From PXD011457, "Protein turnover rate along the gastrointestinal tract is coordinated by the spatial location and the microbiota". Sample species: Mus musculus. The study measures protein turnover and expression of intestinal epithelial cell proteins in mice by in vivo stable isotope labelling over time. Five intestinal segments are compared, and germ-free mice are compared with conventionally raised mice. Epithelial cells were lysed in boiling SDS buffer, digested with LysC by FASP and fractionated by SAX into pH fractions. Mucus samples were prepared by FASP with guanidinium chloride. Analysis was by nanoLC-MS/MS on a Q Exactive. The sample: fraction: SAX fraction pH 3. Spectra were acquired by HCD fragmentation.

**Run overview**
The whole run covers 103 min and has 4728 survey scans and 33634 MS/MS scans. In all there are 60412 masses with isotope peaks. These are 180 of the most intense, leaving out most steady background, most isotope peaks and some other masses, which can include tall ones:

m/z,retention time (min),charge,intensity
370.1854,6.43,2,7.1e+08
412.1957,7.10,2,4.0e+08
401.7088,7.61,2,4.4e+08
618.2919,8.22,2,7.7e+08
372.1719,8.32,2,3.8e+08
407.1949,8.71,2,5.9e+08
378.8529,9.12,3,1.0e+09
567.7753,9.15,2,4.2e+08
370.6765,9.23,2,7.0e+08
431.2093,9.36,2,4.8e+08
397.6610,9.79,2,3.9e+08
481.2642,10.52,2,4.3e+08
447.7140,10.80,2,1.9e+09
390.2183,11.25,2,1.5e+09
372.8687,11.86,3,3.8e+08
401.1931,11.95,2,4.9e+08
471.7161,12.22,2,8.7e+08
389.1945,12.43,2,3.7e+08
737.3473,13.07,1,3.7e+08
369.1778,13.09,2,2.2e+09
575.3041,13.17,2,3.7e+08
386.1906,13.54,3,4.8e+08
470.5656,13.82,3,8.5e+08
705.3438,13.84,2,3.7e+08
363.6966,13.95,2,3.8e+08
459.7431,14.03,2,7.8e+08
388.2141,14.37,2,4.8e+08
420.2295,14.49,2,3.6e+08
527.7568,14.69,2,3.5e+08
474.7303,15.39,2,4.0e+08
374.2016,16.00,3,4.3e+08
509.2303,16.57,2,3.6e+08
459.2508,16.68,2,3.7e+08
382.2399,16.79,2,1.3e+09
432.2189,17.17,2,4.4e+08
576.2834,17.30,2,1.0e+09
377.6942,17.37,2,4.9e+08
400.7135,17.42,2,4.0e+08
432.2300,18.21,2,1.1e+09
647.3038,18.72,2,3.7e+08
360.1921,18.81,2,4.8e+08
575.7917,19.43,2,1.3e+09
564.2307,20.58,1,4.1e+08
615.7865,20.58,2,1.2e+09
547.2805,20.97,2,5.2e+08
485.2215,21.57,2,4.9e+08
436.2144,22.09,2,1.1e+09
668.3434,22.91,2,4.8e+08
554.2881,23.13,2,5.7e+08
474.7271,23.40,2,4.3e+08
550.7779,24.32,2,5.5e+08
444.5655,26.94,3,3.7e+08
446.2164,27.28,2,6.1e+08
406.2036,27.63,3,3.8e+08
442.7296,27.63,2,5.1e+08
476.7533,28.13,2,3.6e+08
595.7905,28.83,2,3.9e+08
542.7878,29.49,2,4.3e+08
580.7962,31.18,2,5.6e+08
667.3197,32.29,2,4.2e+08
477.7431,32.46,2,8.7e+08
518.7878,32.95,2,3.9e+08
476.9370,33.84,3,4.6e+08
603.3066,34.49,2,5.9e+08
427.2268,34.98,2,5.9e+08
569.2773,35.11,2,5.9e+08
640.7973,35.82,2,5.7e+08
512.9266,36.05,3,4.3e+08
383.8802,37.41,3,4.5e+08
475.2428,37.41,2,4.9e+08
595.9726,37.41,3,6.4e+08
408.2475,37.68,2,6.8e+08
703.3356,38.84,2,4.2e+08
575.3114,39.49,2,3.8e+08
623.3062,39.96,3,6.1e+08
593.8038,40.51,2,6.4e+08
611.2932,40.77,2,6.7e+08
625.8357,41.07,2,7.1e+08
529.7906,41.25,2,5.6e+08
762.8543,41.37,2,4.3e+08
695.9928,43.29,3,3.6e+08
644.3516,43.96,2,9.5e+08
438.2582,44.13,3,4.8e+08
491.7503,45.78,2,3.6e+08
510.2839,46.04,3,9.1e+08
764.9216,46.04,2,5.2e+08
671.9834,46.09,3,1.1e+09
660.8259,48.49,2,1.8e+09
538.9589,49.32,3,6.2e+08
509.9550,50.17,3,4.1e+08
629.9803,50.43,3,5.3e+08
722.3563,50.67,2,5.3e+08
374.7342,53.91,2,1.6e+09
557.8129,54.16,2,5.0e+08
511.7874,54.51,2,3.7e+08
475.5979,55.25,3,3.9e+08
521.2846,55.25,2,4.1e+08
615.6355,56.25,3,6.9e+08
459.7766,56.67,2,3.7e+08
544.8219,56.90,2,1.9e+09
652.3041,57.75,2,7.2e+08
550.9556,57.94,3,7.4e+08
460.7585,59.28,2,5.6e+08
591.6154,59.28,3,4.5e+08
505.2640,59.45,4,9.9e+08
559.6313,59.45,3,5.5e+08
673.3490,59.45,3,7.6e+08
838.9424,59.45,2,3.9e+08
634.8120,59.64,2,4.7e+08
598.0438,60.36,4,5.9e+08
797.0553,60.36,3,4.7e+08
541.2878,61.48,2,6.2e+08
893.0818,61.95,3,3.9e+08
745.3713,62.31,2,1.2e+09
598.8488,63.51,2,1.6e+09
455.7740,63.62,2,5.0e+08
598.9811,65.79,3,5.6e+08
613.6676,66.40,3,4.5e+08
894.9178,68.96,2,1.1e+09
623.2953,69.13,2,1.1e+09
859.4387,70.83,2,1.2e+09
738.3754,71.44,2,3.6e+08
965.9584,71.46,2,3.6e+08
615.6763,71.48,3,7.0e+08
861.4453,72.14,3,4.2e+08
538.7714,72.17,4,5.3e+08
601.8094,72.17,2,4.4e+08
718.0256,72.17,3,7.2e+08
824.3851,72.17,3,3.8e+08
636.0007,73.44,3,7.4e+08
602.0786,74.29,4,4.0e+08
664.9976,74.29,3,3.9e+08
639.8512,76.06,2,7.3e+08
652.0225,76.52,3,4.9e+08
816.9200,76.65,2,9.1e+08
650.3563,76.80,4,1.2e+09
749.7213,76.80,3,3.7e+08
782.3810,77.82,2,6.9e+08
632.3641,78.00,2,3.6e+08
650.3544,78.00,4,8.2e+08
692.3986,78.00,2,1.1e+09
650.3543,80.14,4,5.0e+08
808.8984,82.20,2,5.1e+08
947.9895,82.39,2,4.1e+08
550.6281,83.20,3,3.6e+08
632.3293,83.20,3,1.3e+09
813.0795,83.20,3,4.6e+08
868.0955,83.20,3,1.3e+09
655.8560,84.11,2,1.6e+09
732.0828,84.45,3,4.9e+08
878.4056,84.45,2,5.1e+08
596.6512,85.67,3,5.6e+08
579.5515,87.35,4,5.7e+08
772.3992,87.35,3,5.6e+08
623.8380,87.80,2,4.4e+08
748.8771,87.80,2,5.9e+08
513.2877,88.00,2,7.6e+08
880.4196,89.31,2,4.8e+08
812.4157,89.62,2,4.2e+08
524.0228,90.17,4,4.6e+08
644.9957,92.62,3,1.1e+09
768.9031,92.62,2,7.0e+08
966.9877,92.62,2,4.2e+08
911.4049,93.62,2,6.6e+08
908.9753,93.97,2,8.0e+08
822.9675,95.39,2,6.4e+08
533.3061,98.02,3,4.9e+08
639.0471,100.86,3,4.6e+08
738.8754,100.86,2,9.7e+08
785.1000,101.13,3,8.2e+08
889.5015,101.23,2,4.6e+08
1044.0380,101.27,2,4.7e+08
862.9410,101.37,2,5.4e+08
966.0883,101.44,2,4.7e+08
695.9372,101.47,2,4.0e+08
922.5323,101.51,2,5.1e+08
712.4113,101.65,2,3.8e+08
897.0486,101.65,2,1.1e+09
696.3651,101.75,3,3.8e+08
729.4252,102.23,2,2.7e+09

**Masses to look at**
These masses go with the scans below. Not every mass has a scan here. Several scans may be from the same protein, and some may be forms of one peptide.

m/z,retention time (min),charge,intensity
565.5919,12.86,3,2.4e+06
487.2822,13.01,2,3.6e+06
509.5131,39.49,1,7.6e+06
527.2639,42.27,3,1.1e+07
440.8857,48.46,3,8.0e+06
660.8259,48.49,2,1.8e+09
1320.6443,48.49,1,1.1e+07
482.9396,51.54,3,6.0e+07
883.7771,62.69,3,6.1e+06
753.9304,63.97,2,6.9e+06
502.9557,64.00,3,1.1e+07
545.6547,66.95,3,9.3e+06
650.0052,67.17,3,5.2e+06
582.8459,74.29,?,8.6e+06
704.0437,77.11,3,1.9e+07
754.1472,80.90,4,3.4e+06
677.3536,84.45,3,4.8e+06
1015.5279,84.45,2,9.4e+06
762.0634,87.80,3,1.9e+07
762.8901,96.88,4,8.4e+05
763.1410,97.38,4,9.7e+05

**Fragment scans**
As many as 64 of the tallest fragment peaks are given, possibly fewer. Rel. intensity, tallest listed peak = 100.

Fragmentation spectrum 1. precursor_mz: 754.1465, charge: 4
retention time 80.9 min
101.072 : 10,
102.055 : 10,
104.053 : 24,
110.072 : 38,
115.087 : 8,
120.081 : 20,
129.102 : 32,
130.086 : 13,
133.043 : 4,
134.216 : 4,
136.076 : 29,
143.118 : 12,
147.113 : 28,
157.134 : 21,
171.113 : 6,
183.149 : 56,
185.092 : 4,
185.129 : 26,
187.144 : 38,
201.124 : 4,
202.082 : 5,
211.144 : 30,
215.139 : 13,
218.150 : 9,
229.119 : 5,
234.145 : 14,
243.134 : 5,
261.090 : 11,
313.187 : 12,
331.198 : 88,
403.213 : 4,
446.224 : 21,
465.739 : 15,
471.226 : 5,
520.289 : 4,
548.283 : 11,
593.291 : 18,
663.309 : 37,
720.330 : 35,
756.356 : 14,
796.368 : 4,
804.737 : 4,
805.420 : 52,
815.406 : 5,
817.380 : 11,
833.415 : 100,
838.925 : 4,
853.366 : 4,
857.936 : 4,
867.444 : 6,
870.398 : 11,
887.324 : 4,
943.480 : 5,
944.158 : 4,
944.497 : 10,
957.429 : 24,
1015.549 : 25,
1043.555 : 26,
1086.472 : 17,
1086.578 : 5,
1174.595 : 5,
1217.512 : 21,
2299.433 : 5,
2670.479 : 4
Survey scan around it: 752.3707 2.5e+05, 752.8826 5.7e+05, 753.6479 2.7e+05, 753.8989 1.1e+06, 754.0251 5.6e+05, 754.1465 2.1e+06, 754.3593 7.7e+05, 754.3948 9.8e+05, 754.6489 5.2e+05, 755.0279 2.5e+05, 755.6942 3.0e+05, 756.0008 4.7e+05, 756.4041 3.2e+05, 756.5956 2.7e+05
Leading candidate: IAVEAQNKYERELMLHAADVEALQAAK as its M+2 isotope
Reliability: less likely
Next best: IAVEAQN(deam)KYERELMLHAADVEALQAAK as its M+1 isotope - less likely
From: Nucleoprotein TPR (Tpr, F6ZDS4), if the peptide is right
Peaks accounted for (best match): Imm-Q 101.07; Imm-E 102.06; Imm-M 104.05; Imm-H 110.07; y1-H2O 129.10; y1-NH3 130.09; Imm-Y 136.08; y1 147.11; a2 157.13; b2 185.13; y2-NH3 201.12; y2 218.15; ALQ internal 313.19; y9 944.50; y10 1015.55; y11 1086.58

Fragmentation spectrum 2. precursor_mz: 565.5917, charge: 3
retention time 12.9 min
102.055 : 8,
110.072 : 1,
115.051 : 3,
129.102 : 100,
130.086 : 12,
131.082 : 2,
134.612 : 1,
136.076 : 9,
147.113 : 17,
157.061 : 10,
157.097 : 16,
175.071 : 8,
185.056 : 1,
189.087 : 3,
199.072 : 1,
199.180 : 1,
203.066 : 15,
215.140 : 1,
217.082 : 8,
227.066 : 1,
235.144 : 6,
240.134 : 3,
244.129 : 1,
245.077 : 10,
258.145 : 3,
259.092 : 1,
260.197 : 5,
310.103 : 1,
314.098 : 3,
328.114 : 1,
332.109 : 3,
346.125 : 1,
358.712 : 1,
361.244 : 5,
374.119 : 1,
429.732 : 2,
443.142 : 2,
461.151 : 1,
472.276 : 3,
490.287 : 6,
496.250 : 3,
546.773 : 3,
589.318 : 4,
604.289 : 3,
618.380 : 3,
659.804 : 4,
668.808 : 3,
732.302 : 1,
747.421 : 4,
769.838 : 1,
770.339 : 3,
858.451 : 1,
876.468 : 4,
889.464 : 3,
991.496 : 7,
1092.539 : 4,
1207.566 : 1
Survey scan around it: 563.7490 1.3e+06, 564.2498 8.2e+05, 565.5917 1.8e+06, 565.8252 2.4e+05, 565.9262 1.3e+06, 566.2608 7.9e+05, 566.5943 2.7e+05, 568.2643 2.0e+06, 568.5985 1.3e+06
Leading candidate: GVSDEDTDEEKETLK
Reliability: almost certain
Next best: -
From: Rab GTPase-activating protein 1 (Rabgap1, A2AWA9)
Peaks accounted for: Imm-E 102.06; a2 129.10; y1-NH3 130.09; y1 147.11; b2 157.10; SD-CO internal 175.07; SD-H2O internal 185.06; DT-CO internal 189.09; DT-H2O internal 199.07; SD internal 203.07; TL internal 215.14; DT internal 217.08; DE-H2O internal 227.07; EK-H2O internal 240.13; b3 244.13; DE internal 245.08; EK internal 258.15; EE internal 259.09; y2 260.20; SDE-H2O internal 314.10; EDT-H2O internal 328.11; SDE internal 332.11; EDT internal 346.13; y3 361.24; DEE internal 374.12; y7-H2O^2+ 429.73; DEDT internal 461.15; y4-H2O 472.28; y4 490.29; y8^2+ 496.25; y9^2+ 546.77; y10^2+ 604.29; y5 618.38; y11-H2O^2+ 659.80; y11^2+ 668.81; y6 747.42; y13^2+ 769.84; y7-H2O 858.45; y7 876.47; y8 991.50; y9 1092.54; y10 1207.57

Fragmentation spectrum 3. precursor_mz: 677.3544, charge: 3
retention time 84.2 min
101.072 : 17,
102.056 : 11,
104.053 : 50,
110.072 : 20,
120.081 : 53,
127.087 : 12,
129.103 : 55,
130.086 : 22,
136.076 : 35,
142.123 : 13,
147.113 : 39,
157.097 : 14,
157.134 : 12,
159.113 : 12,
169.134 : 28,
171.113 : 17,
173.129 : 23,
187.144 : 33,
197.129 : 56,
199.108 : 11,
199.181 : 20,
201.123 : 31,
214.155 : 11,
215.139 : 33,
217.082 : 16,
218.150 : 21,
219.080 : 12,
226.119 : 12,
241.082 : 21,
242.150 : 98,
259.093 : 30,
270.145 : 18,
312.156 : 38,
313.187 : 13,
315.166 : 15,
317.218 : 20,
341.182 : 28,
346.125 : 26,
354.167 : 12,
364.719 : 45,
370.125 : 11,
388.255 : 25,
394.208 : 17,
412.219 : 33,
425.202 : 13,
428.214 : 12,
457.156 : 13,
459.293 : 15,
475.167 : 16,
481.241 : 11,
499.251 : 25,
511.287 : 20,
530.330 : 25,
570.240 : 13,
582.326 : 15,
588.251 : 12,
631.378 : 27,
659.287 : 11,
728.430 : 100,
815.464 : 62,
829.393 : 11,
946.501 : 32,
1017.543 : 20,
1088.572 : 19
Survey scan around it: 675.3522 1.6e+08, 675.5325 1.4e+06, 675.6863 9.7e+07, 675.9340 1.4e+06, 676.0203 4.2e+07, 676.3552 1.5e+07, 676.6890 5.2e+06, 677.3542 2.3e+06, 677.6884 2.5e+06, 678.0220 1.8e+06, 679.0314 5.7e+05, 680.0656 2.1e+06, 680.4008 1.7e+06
Leading candidate: GAILSEEELAAMSPTAAAVAK
Reliability: almost certain
Next best: -
From: Nucleoprotein TPR (Tpr, F6ZDS4)
Peaks accounted for: a2 101.07; Imm-E 102.06; Imm-M 104.05; y1-H2O 129.10; y1-NH3 130.09; y1 147.11; y3^2+ 159.11; AV internal 171.11; PT internal 199.11; y2-NH3 201.12; a3 214.16; SE internal 217.08; y2 218.15; MS internal 219.08; EE-H2O internal 241.08; b3 242.15; EE internal 259.09; PTA internal 270.15; AAAV internal 313.19; TAAA internal 315.17; y3 317.22; PTAA internal 341.18; SEE internal 346.13; y8^2+ 364.72; y4 388.26; PTAAA internal 412.22; y5 459.29; SEEE internal 475.17; PTAAAV internal 511.29; y6 530.33; y7 631.38; y8 728.43; y9 815.46; b8 829.39; y10 946.50; y11 1017.54; y12 1088.57

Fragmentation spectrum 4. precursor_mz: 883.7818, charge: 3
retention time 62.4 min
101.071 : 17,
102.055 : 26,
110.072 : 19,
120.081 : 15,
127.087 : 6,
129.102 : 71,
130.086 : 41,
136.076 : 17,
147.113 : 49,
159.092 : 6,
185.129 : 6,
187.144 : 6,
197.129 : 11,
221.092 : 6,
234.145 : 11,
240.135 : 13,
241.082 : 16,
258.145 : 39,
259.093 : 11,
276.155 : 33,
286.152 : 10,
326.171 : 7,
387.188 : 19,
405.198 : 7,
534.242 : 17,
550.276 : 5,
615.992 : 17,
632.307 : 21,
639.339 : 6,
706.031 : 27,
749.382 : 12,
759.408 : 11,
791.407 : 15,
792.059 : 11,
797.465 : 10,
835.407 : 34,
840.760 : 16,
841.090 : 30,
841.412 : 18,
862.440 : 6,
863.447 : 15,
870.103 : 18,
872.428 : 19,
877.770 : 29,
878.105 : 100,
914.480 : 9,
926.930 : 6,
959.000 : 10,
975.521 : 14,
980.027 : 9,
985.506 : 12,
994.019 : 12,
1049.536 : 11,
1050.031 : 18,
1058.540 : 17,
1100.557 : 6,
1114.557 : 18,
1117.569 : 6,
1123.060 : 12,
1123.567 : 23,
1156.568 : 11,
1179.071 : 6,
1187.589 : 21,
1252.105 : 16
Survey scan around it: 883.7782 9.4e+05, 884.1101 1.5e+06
Leading candidate: KVLTEMGPPYATQQELASFHSVSK as its M+1 isotope
Reliability: less likely
Next best: KVLTEMGPPYATQ(deam)QELASFHSVSK - less likely; KVLTEMGPPYATQQ(deam)ELASFHSVSK - less likely
From: Alanine aminotransferase 1 (Gpt, Q8QZR5)
Peaks accounted for (best match): Imm-Q 101.07; Imm-E 102.06; Imm-H 110.07; Imm-F 120.08; y1-H2O 129.10; y1-NH3 130.09; Imm-Y 136.08; y1 147.11; y2 234.15; b10-NH3^2+ 550.28; b7 759.41; y7 791.41; y8 862.44; y8 isotope 863.45; p-NH3^3+ 877.77; p-NH3^3+ isotope 878.11; y9 975.52; y23-NH3^2+ 1252.11

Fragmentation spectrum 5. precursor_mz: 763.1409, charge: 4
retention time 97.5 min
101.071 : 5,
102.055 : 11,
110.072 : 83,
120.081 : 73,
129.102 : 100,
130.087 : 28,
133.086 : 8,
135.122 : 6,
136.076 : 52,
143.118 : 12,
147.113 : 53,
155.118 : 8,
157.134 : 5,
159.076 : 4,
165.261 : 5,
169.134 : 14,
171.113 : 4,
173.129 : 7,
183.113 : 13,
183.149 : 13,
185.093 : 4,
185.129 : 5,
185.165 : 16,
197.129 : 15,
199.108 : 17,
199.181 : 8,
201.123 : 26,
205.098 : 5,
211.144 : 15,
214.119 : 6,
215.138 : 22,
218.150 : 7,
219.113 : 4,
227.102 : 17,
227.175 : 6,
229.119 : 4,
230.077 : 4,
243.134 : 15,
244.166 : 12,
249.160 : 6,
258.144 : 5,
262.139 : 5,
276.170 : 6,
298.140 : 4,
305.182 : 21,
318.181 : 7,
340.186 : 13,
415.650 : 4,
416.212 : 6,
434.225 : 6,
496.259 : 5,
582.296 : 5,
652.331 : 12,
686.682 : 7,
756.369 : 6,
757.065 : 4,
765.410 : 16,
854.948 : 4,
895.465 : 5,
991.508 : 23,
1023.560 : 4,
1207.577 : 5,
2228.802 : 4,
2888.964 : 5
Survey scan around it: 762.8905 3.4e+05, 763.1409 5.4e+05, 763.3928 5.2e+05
Leading candidate: KADNVVNIARYLYHGNNNPELAFESAK as its M+2 isotope
Reliability: highly likely
Next best: -
From: MKIAA0225 protein (Nup205, Q6ZQG1)
Peaks accounted for: Imm-E 102.06; Imm-H 110.07; Imm-F 120.08; y1-H2O 129.10; y1-NH3 130.09; Imm-Y 136.08; y1 147.11; IA-CO internal 157.13; SA internal 159.08; b2-NH3 183.11; IA internal 185.13; PE-CO internal 199.11; y2-NH3 201.12; NV internal 214.12; EL-CO internal 215.14; y2 218.15; AF internal 219.11; PE internal 227.10; DN internal 230.08; EL internal 243.13; b3-NH3 298.14; y3 305.18; PEL internal 340.19; y4-H2O 416.21; y4 434.23; y9^2+ 496.26; y6 652.33; y7 765.41; y9 991.51

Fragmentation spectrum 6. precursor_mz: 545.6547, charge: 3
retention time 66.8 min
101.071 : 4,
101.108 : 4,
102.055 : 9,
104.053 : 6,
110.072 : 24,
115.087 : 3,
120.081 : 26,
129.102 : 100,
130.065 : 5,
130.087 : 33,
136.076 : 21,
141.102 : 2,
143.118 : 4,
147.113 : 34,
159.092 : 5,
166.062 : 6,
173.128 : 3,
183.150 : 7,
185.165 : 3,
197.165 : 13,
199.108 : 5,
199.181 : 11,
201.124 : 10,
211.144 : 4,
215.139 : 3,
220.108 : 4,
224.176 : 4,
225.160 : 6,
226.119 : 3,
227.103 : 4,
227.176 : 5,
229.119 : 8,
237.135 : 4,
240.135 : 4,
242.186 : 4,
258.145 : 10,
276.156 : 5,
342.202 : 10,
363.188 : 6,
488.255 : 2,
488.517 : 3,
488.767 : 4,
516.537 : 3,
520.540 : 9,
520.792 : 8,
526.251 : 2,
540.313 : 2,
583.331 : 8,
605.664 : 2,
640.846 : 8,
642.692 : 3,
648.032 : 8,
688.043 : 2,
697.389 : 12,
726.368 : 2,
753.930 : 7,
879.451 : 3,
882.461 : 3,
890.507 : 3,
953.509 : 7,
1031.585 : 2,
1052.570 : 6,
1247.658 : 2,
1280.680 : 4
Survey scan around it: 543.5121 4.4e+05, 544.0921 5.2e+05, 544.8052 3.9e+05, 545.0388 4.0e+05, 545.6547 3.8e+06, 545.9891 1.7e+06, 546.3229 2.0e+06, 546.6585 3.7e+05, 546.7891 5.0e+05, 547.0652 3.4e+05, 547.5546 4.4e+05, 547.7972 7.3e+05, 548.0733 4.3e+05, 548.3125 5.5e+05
Leading candidate: KLLDIVARSLYSEK
Reliability: almost certain
Next best: -
From: Heat shock protein 75 kDa, mitochondrial (Trap1, Q9CQN1)
Peaks accounted for: a1 101.11; Imm-E 102.06; y1-H2O 129.10; y1-NH3 130.09; Imm-Y 136.08; y1 147.11; b2-H2O 224.18; b2-NH3 225.16; b2 242.19; y2-H2O 258.15; y2 276.16; LLD internal 342.20; y3 363.19; y4 526.25; y10^2+ 583.33; y11^2+ 640.85; y12^2+ 697.39; y6 726.37; y13^2+ 753.93; y7 882.46; y8 953.51; y9 1052.57; y11 1280.68

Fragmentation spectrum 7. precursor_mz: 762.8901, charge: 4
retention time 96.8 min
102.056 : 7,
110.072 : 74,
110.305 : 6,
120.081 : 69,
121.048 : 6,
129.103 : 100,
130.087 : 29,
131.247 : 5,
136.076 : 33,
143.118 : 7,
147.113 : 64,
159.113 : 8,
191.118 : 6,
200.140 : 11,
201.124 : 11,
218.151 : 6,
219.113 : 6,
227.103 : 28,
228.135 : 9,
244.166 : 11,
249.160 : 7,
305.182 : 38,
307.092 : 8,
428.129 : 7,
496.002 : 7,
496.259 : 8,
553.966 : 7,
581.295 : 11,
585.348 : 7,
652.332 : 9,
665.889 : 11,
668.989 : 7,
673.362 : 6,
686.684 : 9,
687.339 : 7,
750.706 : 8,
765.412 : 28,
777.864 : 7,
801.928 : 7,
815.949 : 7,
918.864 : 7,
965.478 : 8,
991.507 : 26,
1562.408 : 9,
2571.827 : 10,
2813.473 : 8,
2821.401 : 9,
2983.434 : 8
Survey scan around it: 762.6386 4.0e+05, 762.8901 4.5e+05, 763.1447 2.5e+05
Leading candidate: KADNVVNIARYLYHGNNNPELAFESAK as its M+1 isotope
Reliability: highly likely
Next best: -
From: MKIAA0225 protein (Nup205, Q6ZQG1)
Peaks accounted for: Imm-E 102.06; Imm-H 110.07; Imm-F 120.08; y1-H2O 129.10; y1-NH3 130.09; Imm-Y 136.08; y1 147.11; AF-CO internal 191.12; b2 200.14; y2-NH3 201.12; y2 218.15; AF internal 219.11; PE internal 227.10; NI internal 228.14; y3 305.18; y9^2+ 496.26; y5 581.30; y6 652.33; PELAFE internal 687.34; y7 765.41; y9 991.51

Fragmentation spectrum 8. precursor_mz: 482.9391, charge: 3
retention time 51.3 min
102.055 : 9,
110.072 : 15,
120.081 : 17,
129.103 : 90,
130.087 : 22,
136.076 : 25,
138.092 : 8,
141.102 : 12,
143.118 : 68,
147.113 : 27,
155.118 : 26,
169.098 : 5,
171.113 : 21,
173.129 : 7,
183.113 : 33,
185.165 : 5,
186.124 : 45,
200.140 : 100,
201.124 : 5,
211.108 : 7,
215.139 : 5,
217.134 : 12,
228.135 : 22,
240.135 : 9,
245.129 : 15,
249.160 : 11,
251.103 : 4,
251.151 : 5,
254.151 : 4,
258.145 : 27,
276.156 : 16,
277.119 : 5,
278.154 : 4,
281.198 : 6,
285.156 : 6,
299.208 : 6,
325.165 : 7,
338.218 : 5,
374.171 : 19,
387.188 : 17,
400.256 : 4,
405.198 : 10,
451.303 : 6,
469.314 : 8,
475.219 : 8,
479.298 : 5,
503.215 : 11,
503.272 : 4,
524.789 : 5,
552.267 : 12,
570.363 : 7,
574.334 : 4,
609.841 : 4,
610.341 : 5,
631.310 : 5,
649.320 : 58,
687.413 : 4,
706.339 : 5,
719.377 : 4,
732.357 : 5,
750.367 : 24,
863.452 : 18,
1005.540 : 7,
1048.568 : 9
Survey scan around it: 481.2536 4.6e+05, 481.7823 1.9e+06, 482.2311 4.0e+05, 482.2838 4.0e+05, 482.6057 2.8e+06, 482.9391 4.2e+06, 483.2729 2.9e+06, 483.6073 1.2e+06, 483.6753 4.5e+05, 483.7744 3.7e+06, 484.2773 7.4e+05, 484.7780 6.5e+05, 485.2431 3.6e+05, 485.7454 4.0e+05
Leading candidate: NLGIGKITPFEEK as its M+1 isotope
Reliability: highly likely
Next best: -
From: Malate dehydrogenase, mitochondrial (Mdh2, P08249)
Peaks accounted for: Imm-E 102.06; Imm-F 120.08; y1-H2O 129.10; y1-NH3 130.09; LG-CO internal 143.12; y1 147.11; LG internal 171.11; GK internal 186.12; a2 200.14; b2-NH3 211.11; IT internal 215.14; PF-CO internal 217.13; b2 228.14; PF internal 245.13; y2-H2O 258.15; y2 276.16; FE internal 277.12; b3 285.16; IGK internal 299.21; y5^2+ 325.17; PFE internal 374.17; y3-H2O 387.19; GKIT internal 400.26; y3 405.20; TPFE internal 475.22; PFEE internal 503.22; y9^2+ 524.79; y4 552.27; y11^2+ 609.84; y11^2+ isotope 610.34; y5-H2O 631.31; y5 649.32; y6-H2O 732.36; y6 750.37; y7 863.45; y9 1048.57

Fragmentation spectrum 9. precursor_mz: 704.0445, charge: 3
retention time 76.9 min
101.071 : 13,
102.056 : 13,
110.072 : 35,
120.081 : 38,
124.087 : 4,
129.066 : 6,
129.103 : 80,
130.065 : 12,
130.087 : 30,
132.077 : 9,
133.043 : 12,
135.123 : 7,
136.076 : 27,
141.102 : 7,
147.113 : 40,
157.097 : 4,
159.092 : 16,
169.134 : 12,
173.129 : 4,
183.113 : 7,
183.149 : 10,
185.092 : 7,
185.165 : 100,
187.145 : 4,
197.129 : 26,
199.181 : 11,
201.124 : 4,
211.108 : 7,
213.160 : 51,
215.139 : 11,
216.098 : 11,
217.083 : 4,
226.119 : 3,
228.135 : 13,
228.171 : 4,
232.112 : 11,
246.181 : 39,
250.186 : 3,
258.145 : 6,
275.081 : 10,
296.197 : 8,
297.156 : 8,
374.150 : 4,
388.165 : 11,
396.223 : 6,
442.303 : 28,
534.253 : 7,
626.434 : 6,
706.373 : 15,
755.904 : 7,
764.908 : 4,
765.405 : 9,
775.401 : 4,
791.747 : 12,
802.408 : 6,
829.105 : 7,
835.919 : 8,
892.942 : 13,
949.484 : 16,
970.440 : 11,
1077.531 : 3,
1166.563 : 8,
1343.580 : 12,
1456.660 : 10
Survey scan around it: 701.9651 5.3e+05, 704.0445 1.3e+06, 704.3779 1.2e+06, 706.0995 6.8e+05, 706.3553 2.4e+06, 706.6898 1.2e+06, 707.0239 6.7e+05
Leading candidate: LVLNC(cam)VGPYRFYGEPVVK
Reliability: almost certain
Next best: -
From: Saccharopine dehydrogenase-like oxidoreductase (Sccpdh, Q8R127)
Peaks accounted for: Imm-E 102.06; Imm-F 120.08; y1-H2O 129.10; y1-NH3 130.09; Imm-C(cam) 133.04; Imm-Y 136.08; y1 147.11; VG internal 157.10; PV-CO internal 169.13; y3^2+ 173.13; a2 185.17; PV internal 197.13; b2 213.16; LN internal 228.14; y2-H2O 228.17; y2 246.18; NC(cam) internal 275.08; PVV internal 296.20; NC(cam)V internal 374.15; LNC(cam) internal 388.17; y7^2+ 396.22; y4 442.30; y12^2+ 706.37; y13^2+ 755.90; y14^2+ 835.92; y15^2+ 892.94; y16^2+ 949.48

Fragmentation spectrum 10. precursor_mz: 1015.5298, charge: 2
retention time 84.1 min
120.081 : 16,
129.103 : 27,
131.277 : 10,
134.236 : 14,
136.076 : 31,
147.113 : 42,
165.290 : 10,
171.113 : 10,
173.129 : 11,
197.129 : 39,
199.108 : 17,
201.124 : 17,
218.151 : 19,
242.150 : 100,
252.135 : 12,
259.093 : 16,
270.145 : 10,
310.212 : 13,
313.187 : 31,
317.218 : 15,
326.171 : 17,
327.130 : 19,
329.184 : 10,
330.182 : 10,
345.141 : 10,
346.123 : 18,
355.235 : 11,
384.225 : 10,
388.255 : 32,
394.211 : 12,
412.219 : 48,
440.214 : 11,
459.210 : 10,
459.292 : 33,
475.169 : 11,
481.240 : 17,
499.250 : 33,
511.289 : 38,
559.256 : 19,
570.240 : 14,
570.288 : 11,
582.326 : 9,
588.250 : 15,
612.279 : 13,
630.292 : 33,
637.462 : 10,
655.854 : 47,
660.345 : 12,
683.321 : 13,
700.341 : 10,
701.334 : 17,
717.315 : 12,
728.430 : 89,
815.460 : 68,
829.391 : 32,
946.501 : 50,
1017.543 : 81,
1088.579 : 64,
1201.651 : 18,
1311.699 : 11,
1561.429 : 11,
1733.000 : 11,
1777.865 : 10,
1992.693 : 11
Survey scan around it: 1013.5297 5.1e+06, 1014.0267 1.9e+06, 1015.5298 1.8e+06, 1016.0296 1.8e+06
The same neutral mass as scan 3, at another charge and at about the same time. Recurring here: scan 3's y3, y4, y5, y8, y9, y10, y11 and y12.
Leading candidate: GAILSEEELAAMSPTAAAVAK
Reliability: almost certain
Next best: -
From: Nucleoprotein TPR (Tpr, F6ZDS4)
Peaks accounted for: y1-H2O 129.10; y1 147.11; AV internal 171.11; PT internal 199.11; y2-NH3 201.12; y2 218.15; b3 242.15; PTA-H2O internal 252.14; EE internal 259.09; PTA internal 270.15; AAAV internal 313.19; y3 317.22; SEE internal 346.12; b4 355.24; y4 388.26; PTAAA internal 412.22; LSEE internal 459.21; y5 459.29; SEEE internal 475.17; PTAAAV internal 511.29; y8 728.43; y9 815.46; b8 829.39; y10 946.50; y11 1017.54; y12 1088.58; y13 1201.65

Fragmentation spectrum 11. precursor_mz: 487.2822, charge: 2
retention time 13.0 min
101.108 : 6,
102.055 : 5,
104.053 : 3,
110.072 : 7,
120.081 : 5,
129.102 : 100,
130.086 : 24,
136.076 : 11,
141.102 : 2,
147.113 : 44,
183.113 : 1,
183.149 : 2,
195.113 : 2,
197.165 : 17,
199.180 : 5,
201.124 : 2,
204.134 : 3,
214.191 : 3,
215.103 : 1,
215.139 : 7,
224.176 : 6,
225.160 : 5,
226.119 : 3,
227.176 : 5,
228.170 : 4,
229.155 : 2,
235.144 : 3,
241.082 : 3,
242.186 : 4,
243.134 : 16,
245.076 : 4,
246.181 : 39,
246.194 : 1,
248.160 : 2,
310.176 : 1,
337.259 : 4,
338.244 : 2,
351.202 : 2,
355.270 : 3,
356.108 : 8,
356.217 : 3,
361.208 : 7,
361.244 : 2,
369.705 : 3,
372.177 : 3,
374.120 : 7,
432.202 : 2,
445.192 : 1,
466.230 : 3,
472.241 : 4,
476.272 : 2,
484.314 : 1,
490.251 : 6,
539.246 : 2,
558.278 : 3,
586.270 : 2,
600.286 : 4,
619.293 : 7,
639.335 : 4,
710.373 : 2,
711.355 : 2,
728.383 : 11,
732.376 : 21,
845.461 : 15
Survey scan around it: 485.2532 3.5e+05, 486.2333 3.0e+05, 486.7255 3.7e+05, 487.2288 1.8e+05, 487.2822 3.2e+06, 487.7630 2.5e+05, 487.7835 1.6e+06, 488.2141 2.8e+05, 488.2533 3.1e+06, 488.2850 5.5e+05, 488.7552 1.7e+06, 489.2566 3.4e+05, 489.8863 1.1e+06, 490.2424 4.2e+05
Leading candidate: KLLEEDVK
Reliability: almost certain
Next best: -
From: Nucleoprotein TPR (Tpr, F6ZDS4)
Peaks accounted for: a1 101.11; Imm-E 102.06; y1-H2O 129.10; y1-NH3 130.09; y1 147.11; LL-CO internal 199.18; a2 214.19; DV internal 215.10; LE-CO internal 215.14; b2-H2O 224.18; b2-NH3 225.16; LL internal 227.18; y2-H2O 228.17; y2-NH3 229.16; b2 242.19; LE internal 243.13; ED internal 245.08; y2 246.18; b3-H2O 337.26; b3-NH3 338.24; b3 355.27; EED-H2O internal 356.11; LLE internal 356.22; y3 361.21; LEE internal 372.18; EED internal 374.12; y4-H2O 472.24; b4 484.31; y4 490.25; y5 619.29; b6-H2O 710.37; b6-NH3 711.36; b6 728.38; y6 732.38; y7 845.46

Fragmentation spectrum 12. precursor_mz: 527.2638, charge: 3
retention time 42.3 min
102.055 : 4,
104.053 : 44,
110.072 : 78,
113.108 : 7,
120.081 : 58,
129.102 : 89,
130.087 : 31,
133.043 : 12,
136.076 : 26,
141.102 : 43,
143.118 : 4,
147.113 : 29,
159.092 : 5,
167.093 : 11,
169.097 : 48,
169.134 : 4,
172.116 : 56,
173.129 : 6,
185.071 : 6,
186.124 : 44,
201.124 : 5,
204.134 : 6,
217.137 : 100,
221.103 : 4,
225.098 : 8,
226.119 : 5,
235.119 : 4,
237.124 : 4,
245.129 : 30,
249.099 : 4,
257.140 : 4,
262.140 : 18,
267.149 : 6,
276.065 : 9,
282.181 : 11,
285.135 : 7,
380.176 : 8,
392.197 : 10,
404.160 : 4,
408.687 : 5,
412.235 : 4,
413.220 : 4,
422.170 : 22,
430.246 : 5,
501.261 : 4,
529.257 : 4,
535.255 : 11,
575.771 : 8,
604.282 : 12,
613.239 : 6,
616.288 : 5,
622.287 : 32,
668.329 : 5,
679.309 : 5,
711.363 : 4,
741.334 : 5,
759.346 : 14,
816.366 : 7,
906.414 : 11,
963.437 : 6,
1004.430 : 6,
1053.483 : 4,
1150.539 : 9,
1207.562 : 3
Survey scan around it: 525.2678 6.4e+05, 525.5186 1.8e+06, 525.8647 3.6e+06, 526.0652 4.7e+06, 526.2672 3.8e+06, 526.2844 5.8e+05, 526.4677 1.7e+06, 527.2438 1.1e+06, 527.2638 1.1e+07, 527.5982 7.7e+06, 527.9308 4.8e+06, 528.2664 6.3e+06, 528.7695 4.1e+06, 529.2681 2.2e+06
Leading candidate: MIK(cam)PFFHSLC(cam)DK
Reliability: more likely than not
Next best: -
From: Thioredoxin (Txn, P10639), if the peptide is right
Peaks accounted for: Imm-M 104.05; Imm-H 110.07; Imm-F 120.08; y1-H2O 129.10; y1-NH3 130.09; Imm-C(cam) 133.04; y1 147.11; SL-CO internal 173.13; SL internal 201.12; a2 217.14; HS internal 225.10; b2 245.13; FH-CO internal 257.14; y2 262.14; C(cam)D internal 276.07; FH internal 285.14; y6^2+ 380.18; PFF internal 392.20; y3-H2O 404.16; b3-H2O 412.24; b3-NH3 413.22; y3 422.17; b3 430.25; PFFH internal 529.26; y4 535.26; y9^2+ 575.77; y5-H2O 604.28; PFFHS internal 616.29; y5 622.29; y10^2+ 668.33; y6-H2O 741.33; y6 759.35; y7 906.41; y8 1053.48; y9 1150.54

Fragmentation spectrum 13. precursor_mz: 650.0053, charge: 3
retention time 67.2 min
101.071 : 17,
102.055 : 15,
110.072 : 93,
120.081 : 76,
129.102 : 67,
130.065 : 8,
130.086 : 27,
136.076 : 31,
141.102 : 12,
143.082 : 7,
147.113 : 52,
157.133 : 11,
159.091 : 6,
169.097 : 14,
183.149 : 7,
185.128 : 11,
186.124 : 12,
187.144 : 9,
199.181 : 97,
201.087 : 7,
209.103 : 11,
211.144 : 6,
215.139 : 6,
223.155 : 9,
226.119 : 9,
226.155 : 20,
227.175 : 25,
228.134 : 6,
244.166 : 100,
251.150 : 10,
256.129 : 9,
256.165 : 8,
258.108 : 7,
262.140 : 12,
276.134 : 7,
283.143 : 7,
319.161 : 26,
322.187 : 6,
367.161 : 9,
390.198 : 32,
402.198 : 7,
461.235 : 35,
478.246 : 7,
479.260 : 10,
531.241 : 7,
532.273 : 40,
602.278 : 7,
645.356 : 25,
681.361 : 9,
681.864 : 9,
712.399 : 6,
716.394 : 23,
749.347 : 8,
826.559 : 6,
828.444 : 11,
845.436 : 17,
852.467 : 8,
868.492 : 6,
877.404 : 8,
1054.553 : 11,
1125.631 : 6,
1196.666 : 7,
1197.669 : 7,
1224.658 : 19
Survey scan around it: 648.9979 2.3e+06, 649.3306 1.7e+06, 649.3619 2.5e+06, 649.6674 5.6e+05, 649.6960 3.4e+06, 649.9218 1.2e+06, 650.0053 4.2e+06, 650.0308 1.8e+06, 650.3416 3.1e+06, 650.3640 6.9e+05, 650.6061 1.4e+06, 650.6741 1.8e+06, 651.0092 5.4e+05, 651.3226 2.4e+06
Leading candidate: LIESK(cam)EAFQEALAAAGDK
Reliability: less likely
Next best: (cam)-LIESKEAFQEALAAAGDK - less likely; LIESKE(cam)AFQEALAAAGDK - less likely; LIE(cam)SKEAFQEALAAAGDK - less likely
From: Thioredoxin (Txn, P10639), if the peptide is right
Peaks accounted for (best match): Imm-Q 101.07; Imm-E 102.06; Imm-F 120.08; y1-H2O 129.10; y1-NH3 130.09; AA internal 143.08; y1 147.11; AL-CO internal 157.13; AL internal 185.13; a2 199.18; EA internal 201.09; b2 227.18; ALA internal 256.17; QE internal 258.11; y2 262.14; FQ internal 276.13; y3 319.16; y4 390.20; ESK(cam) internal 402.20; y5 461.24; y10-H2O^2+ 478.25; b8-H2O^2+ 479.26; ESK(cam)E internal 531.24; y6 532.27; y7 645.36; y8 716.39; b7 828.44; y9 845.44

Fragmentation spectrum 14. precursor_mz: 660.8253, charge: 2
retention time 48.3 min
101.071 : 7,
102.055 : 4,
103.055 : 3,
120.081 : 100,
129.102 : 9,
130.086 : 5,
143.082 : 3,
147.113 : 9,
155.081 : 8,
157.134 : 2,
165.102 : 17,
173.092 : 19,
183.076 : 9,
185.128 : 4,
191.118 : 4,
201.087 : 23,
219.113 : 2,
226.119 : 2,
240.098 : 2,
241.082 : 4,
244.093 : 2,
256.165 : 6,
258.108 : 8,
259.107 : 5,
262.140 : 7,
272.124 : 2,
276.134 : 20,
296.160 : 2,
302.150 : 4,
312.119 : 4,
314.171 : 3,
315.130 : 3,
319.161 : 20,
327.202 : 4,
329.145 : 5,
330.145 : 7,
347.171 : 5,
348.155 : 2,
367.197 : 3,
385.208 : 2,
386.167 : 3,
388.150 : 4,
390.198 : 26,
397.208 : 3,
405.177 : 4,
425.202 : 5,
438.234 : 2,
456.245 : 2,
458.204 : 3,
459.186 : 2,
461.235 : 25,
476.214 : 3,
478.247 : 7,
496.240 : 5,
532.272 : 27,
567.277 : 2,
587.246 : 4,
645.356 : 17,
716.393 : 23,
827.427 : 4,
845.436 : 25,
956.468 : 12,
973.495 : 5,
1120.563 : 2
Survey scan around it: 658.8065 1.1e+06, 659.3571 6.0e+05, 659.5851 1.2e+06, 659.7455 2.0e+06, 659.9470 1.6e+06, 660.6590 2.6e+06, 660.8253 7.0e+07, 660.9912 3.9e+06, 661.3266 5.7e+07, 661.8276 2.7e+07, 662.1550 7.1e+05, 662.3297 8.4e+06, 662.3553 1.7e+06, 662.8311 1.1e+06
Leading candidate: EAFQEALAAAGDK
Reliability: almost certain
Next best: -
From: Thioredoxin (Txn, P10639)
Peaks accounted for: Imm-Q 101.07; a1 102.06; Imm-F 120.08; y1-H2O 129.10; y1-NH3 130.09; AA internal 143.08; y1 147.11; AL-CO internal 157.13; a2 173.09; b2-H2O 183.08; AL internal 185.13; AF-CO internal 191.12; b2 201.09; AF internal 219.11; QE-H2O internal 240.10; AGD internal 244.09; ALA internal 256.17; QE internal 258.11; y2 262.14; FQ internal 276.13; EAL-H2O internal 296.16; EAL internal 314.17; AAGD internal 315.13; y3 319.16; ALAA internal 327.20; QEA internal 329.15; b3-H2O 330.15; AFQ internal 347.17; b3 348.16; EALA internal 385.21; y4 390.20; FQE internal 405.18; b4-H2O 458.20; b4-NH3 459.19; y5 461.24; b4 476.21; y10-H2O^2+ 478.25; y6 532.27; b5-H2O 587.25; y7 645.36; y8 716.39; y9-H2O 827.43; y9 845.44; y10-NH3 956.47; y10 973.50; y11 1120.56

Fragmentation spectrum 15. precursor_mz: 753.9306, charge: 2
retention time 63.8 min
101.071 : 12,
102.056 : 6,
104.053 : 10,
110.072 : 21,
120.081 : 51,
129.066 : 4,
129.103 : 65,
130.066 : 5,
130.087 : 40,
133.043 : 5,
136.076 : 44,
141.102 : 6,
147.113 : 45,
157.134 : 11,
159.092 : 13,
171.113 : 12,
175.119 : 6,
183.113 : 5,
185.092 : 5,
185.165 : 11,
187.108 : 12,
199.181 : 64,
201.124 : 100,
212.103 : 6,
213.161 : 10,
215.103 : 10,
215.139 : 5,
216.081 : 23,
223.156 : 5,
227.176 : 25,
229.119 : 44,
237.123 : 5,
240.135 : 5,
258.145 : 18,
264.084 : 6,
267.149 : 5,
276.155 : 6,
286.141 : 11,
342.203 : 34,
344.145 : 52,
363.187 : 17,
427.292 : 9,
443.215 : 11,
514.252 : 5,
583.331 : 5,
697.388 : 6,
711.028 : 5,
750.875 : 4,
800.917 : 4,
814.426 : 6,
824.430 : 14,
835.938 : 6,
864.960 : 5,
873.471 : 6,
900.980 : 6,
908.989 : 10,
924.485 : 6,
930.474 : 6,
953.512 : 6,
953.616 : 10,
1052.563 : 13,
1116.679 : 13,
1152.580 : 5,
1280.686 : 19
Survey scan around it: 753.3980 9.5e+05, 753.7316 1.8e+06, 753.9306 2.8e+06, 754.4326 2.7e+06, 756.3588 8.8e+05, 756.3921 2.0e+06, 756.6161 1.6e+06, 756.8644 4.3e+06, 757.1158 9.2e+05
Relative to scan 6, the neutral mass is about 128.10 Da lighter. Recurring here: that scan's y1, y2, y3, y8, y10^2+, y11 and y12^2+.
Leading candidate: LLDIVARSLYSEK
Reliability: almost certain
Next best: -
From: Heat shock protein 75 kDa, mitochondrial (Trap1, Q9CQN1)
Peaks accounted for: Imm-E 102.06; y1-H2O 129.10; y1-NH3 130.09; Imm-Y 136.08; y1 147.11; a2 199.18; b2 227.18; y2-H2O 258.15; y2 276.16; b3 342.20; y3 363.19; y10^2+ 583.33; y12^2+ 697.39; y8 953.51; y11 1280.69

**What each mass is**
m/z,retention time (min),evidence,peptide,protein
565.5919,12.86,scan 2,GVSDEDTDEEKETLK,Rabgap1
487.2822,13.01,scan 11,KLLEEDVK,Tpr
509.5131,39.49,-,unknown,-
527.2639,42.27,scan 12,MIK(cam)PFFHSLC(cam)DK (uncertain),"Txn, if the peptide is right"
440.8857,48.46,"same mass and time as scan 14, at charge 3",EAFQEALAAAGDK,Txn
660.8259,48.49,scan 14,EAFQEALAAAGDK,Txn
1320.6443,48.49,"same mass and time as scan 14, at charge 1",EAFQEALAAAGDK,Txn
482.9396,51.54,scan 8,NLGIGKITPFEEK as its M+1 isotope,Mdh2
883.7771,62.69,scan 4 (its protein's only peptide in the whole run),KVLTEMGPPYATQQELASFHSVSK as its M+1 isotope (uncertain),Gpt (rests on one peptide)
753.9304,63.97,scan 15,LLDIVARSLYSEK,Trap1
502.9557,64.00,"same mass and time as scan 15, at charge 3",LLDIVARSLYSEK,Trap1
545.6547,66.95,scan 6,KLLDIVARSLYSEK,Trap1
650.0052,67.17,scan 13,LIESK(cam)EAFQEALAAAGDK (only a guess),"Txn, if the peptide is right"
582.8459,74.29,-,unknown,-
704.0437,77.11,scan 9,LVLNC(cam)VGPYRFYGEPVVK,Sccpdh
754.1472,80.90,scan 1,IAVEAQNKYERELMLHAADVEALQAAK as its M+2 isotope (only a guess),"Tpr, if the peptide is right"
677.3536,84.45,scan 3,GAILSEEELAAMSPTAAAVAK,Tpr
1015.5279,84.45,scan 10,GAILSEEELAAMSPTAAAVAK,Tpr
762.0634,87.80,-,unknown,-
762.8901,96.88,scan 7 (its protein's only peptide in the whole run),KADNVVNIARYLYHGNNNPELAFESAK as its M+1 isotope,Nup205 (rests on one peptide)
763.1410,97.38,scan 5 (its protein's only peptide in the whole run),KADNVVNIARYLYHGNNNPELAFESAK as its M+2 isotope,Nup205 (rests on one peptide)

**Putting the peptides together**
- Scans 3, 10 and 11: 2 peptides of Nucleoprotein TPR (Tpr, F6ZDS4). These scans cover residues 441-461 and 1400-1407 of its 2431 residues. Scan 1 may belong here too.
- Scans 6 and 15: 2 peptides of Heat shock protein 75 kDa, mitochondrial (Trap1, Q9CQN1). These scans cover residues 98-111 of its 706 residues.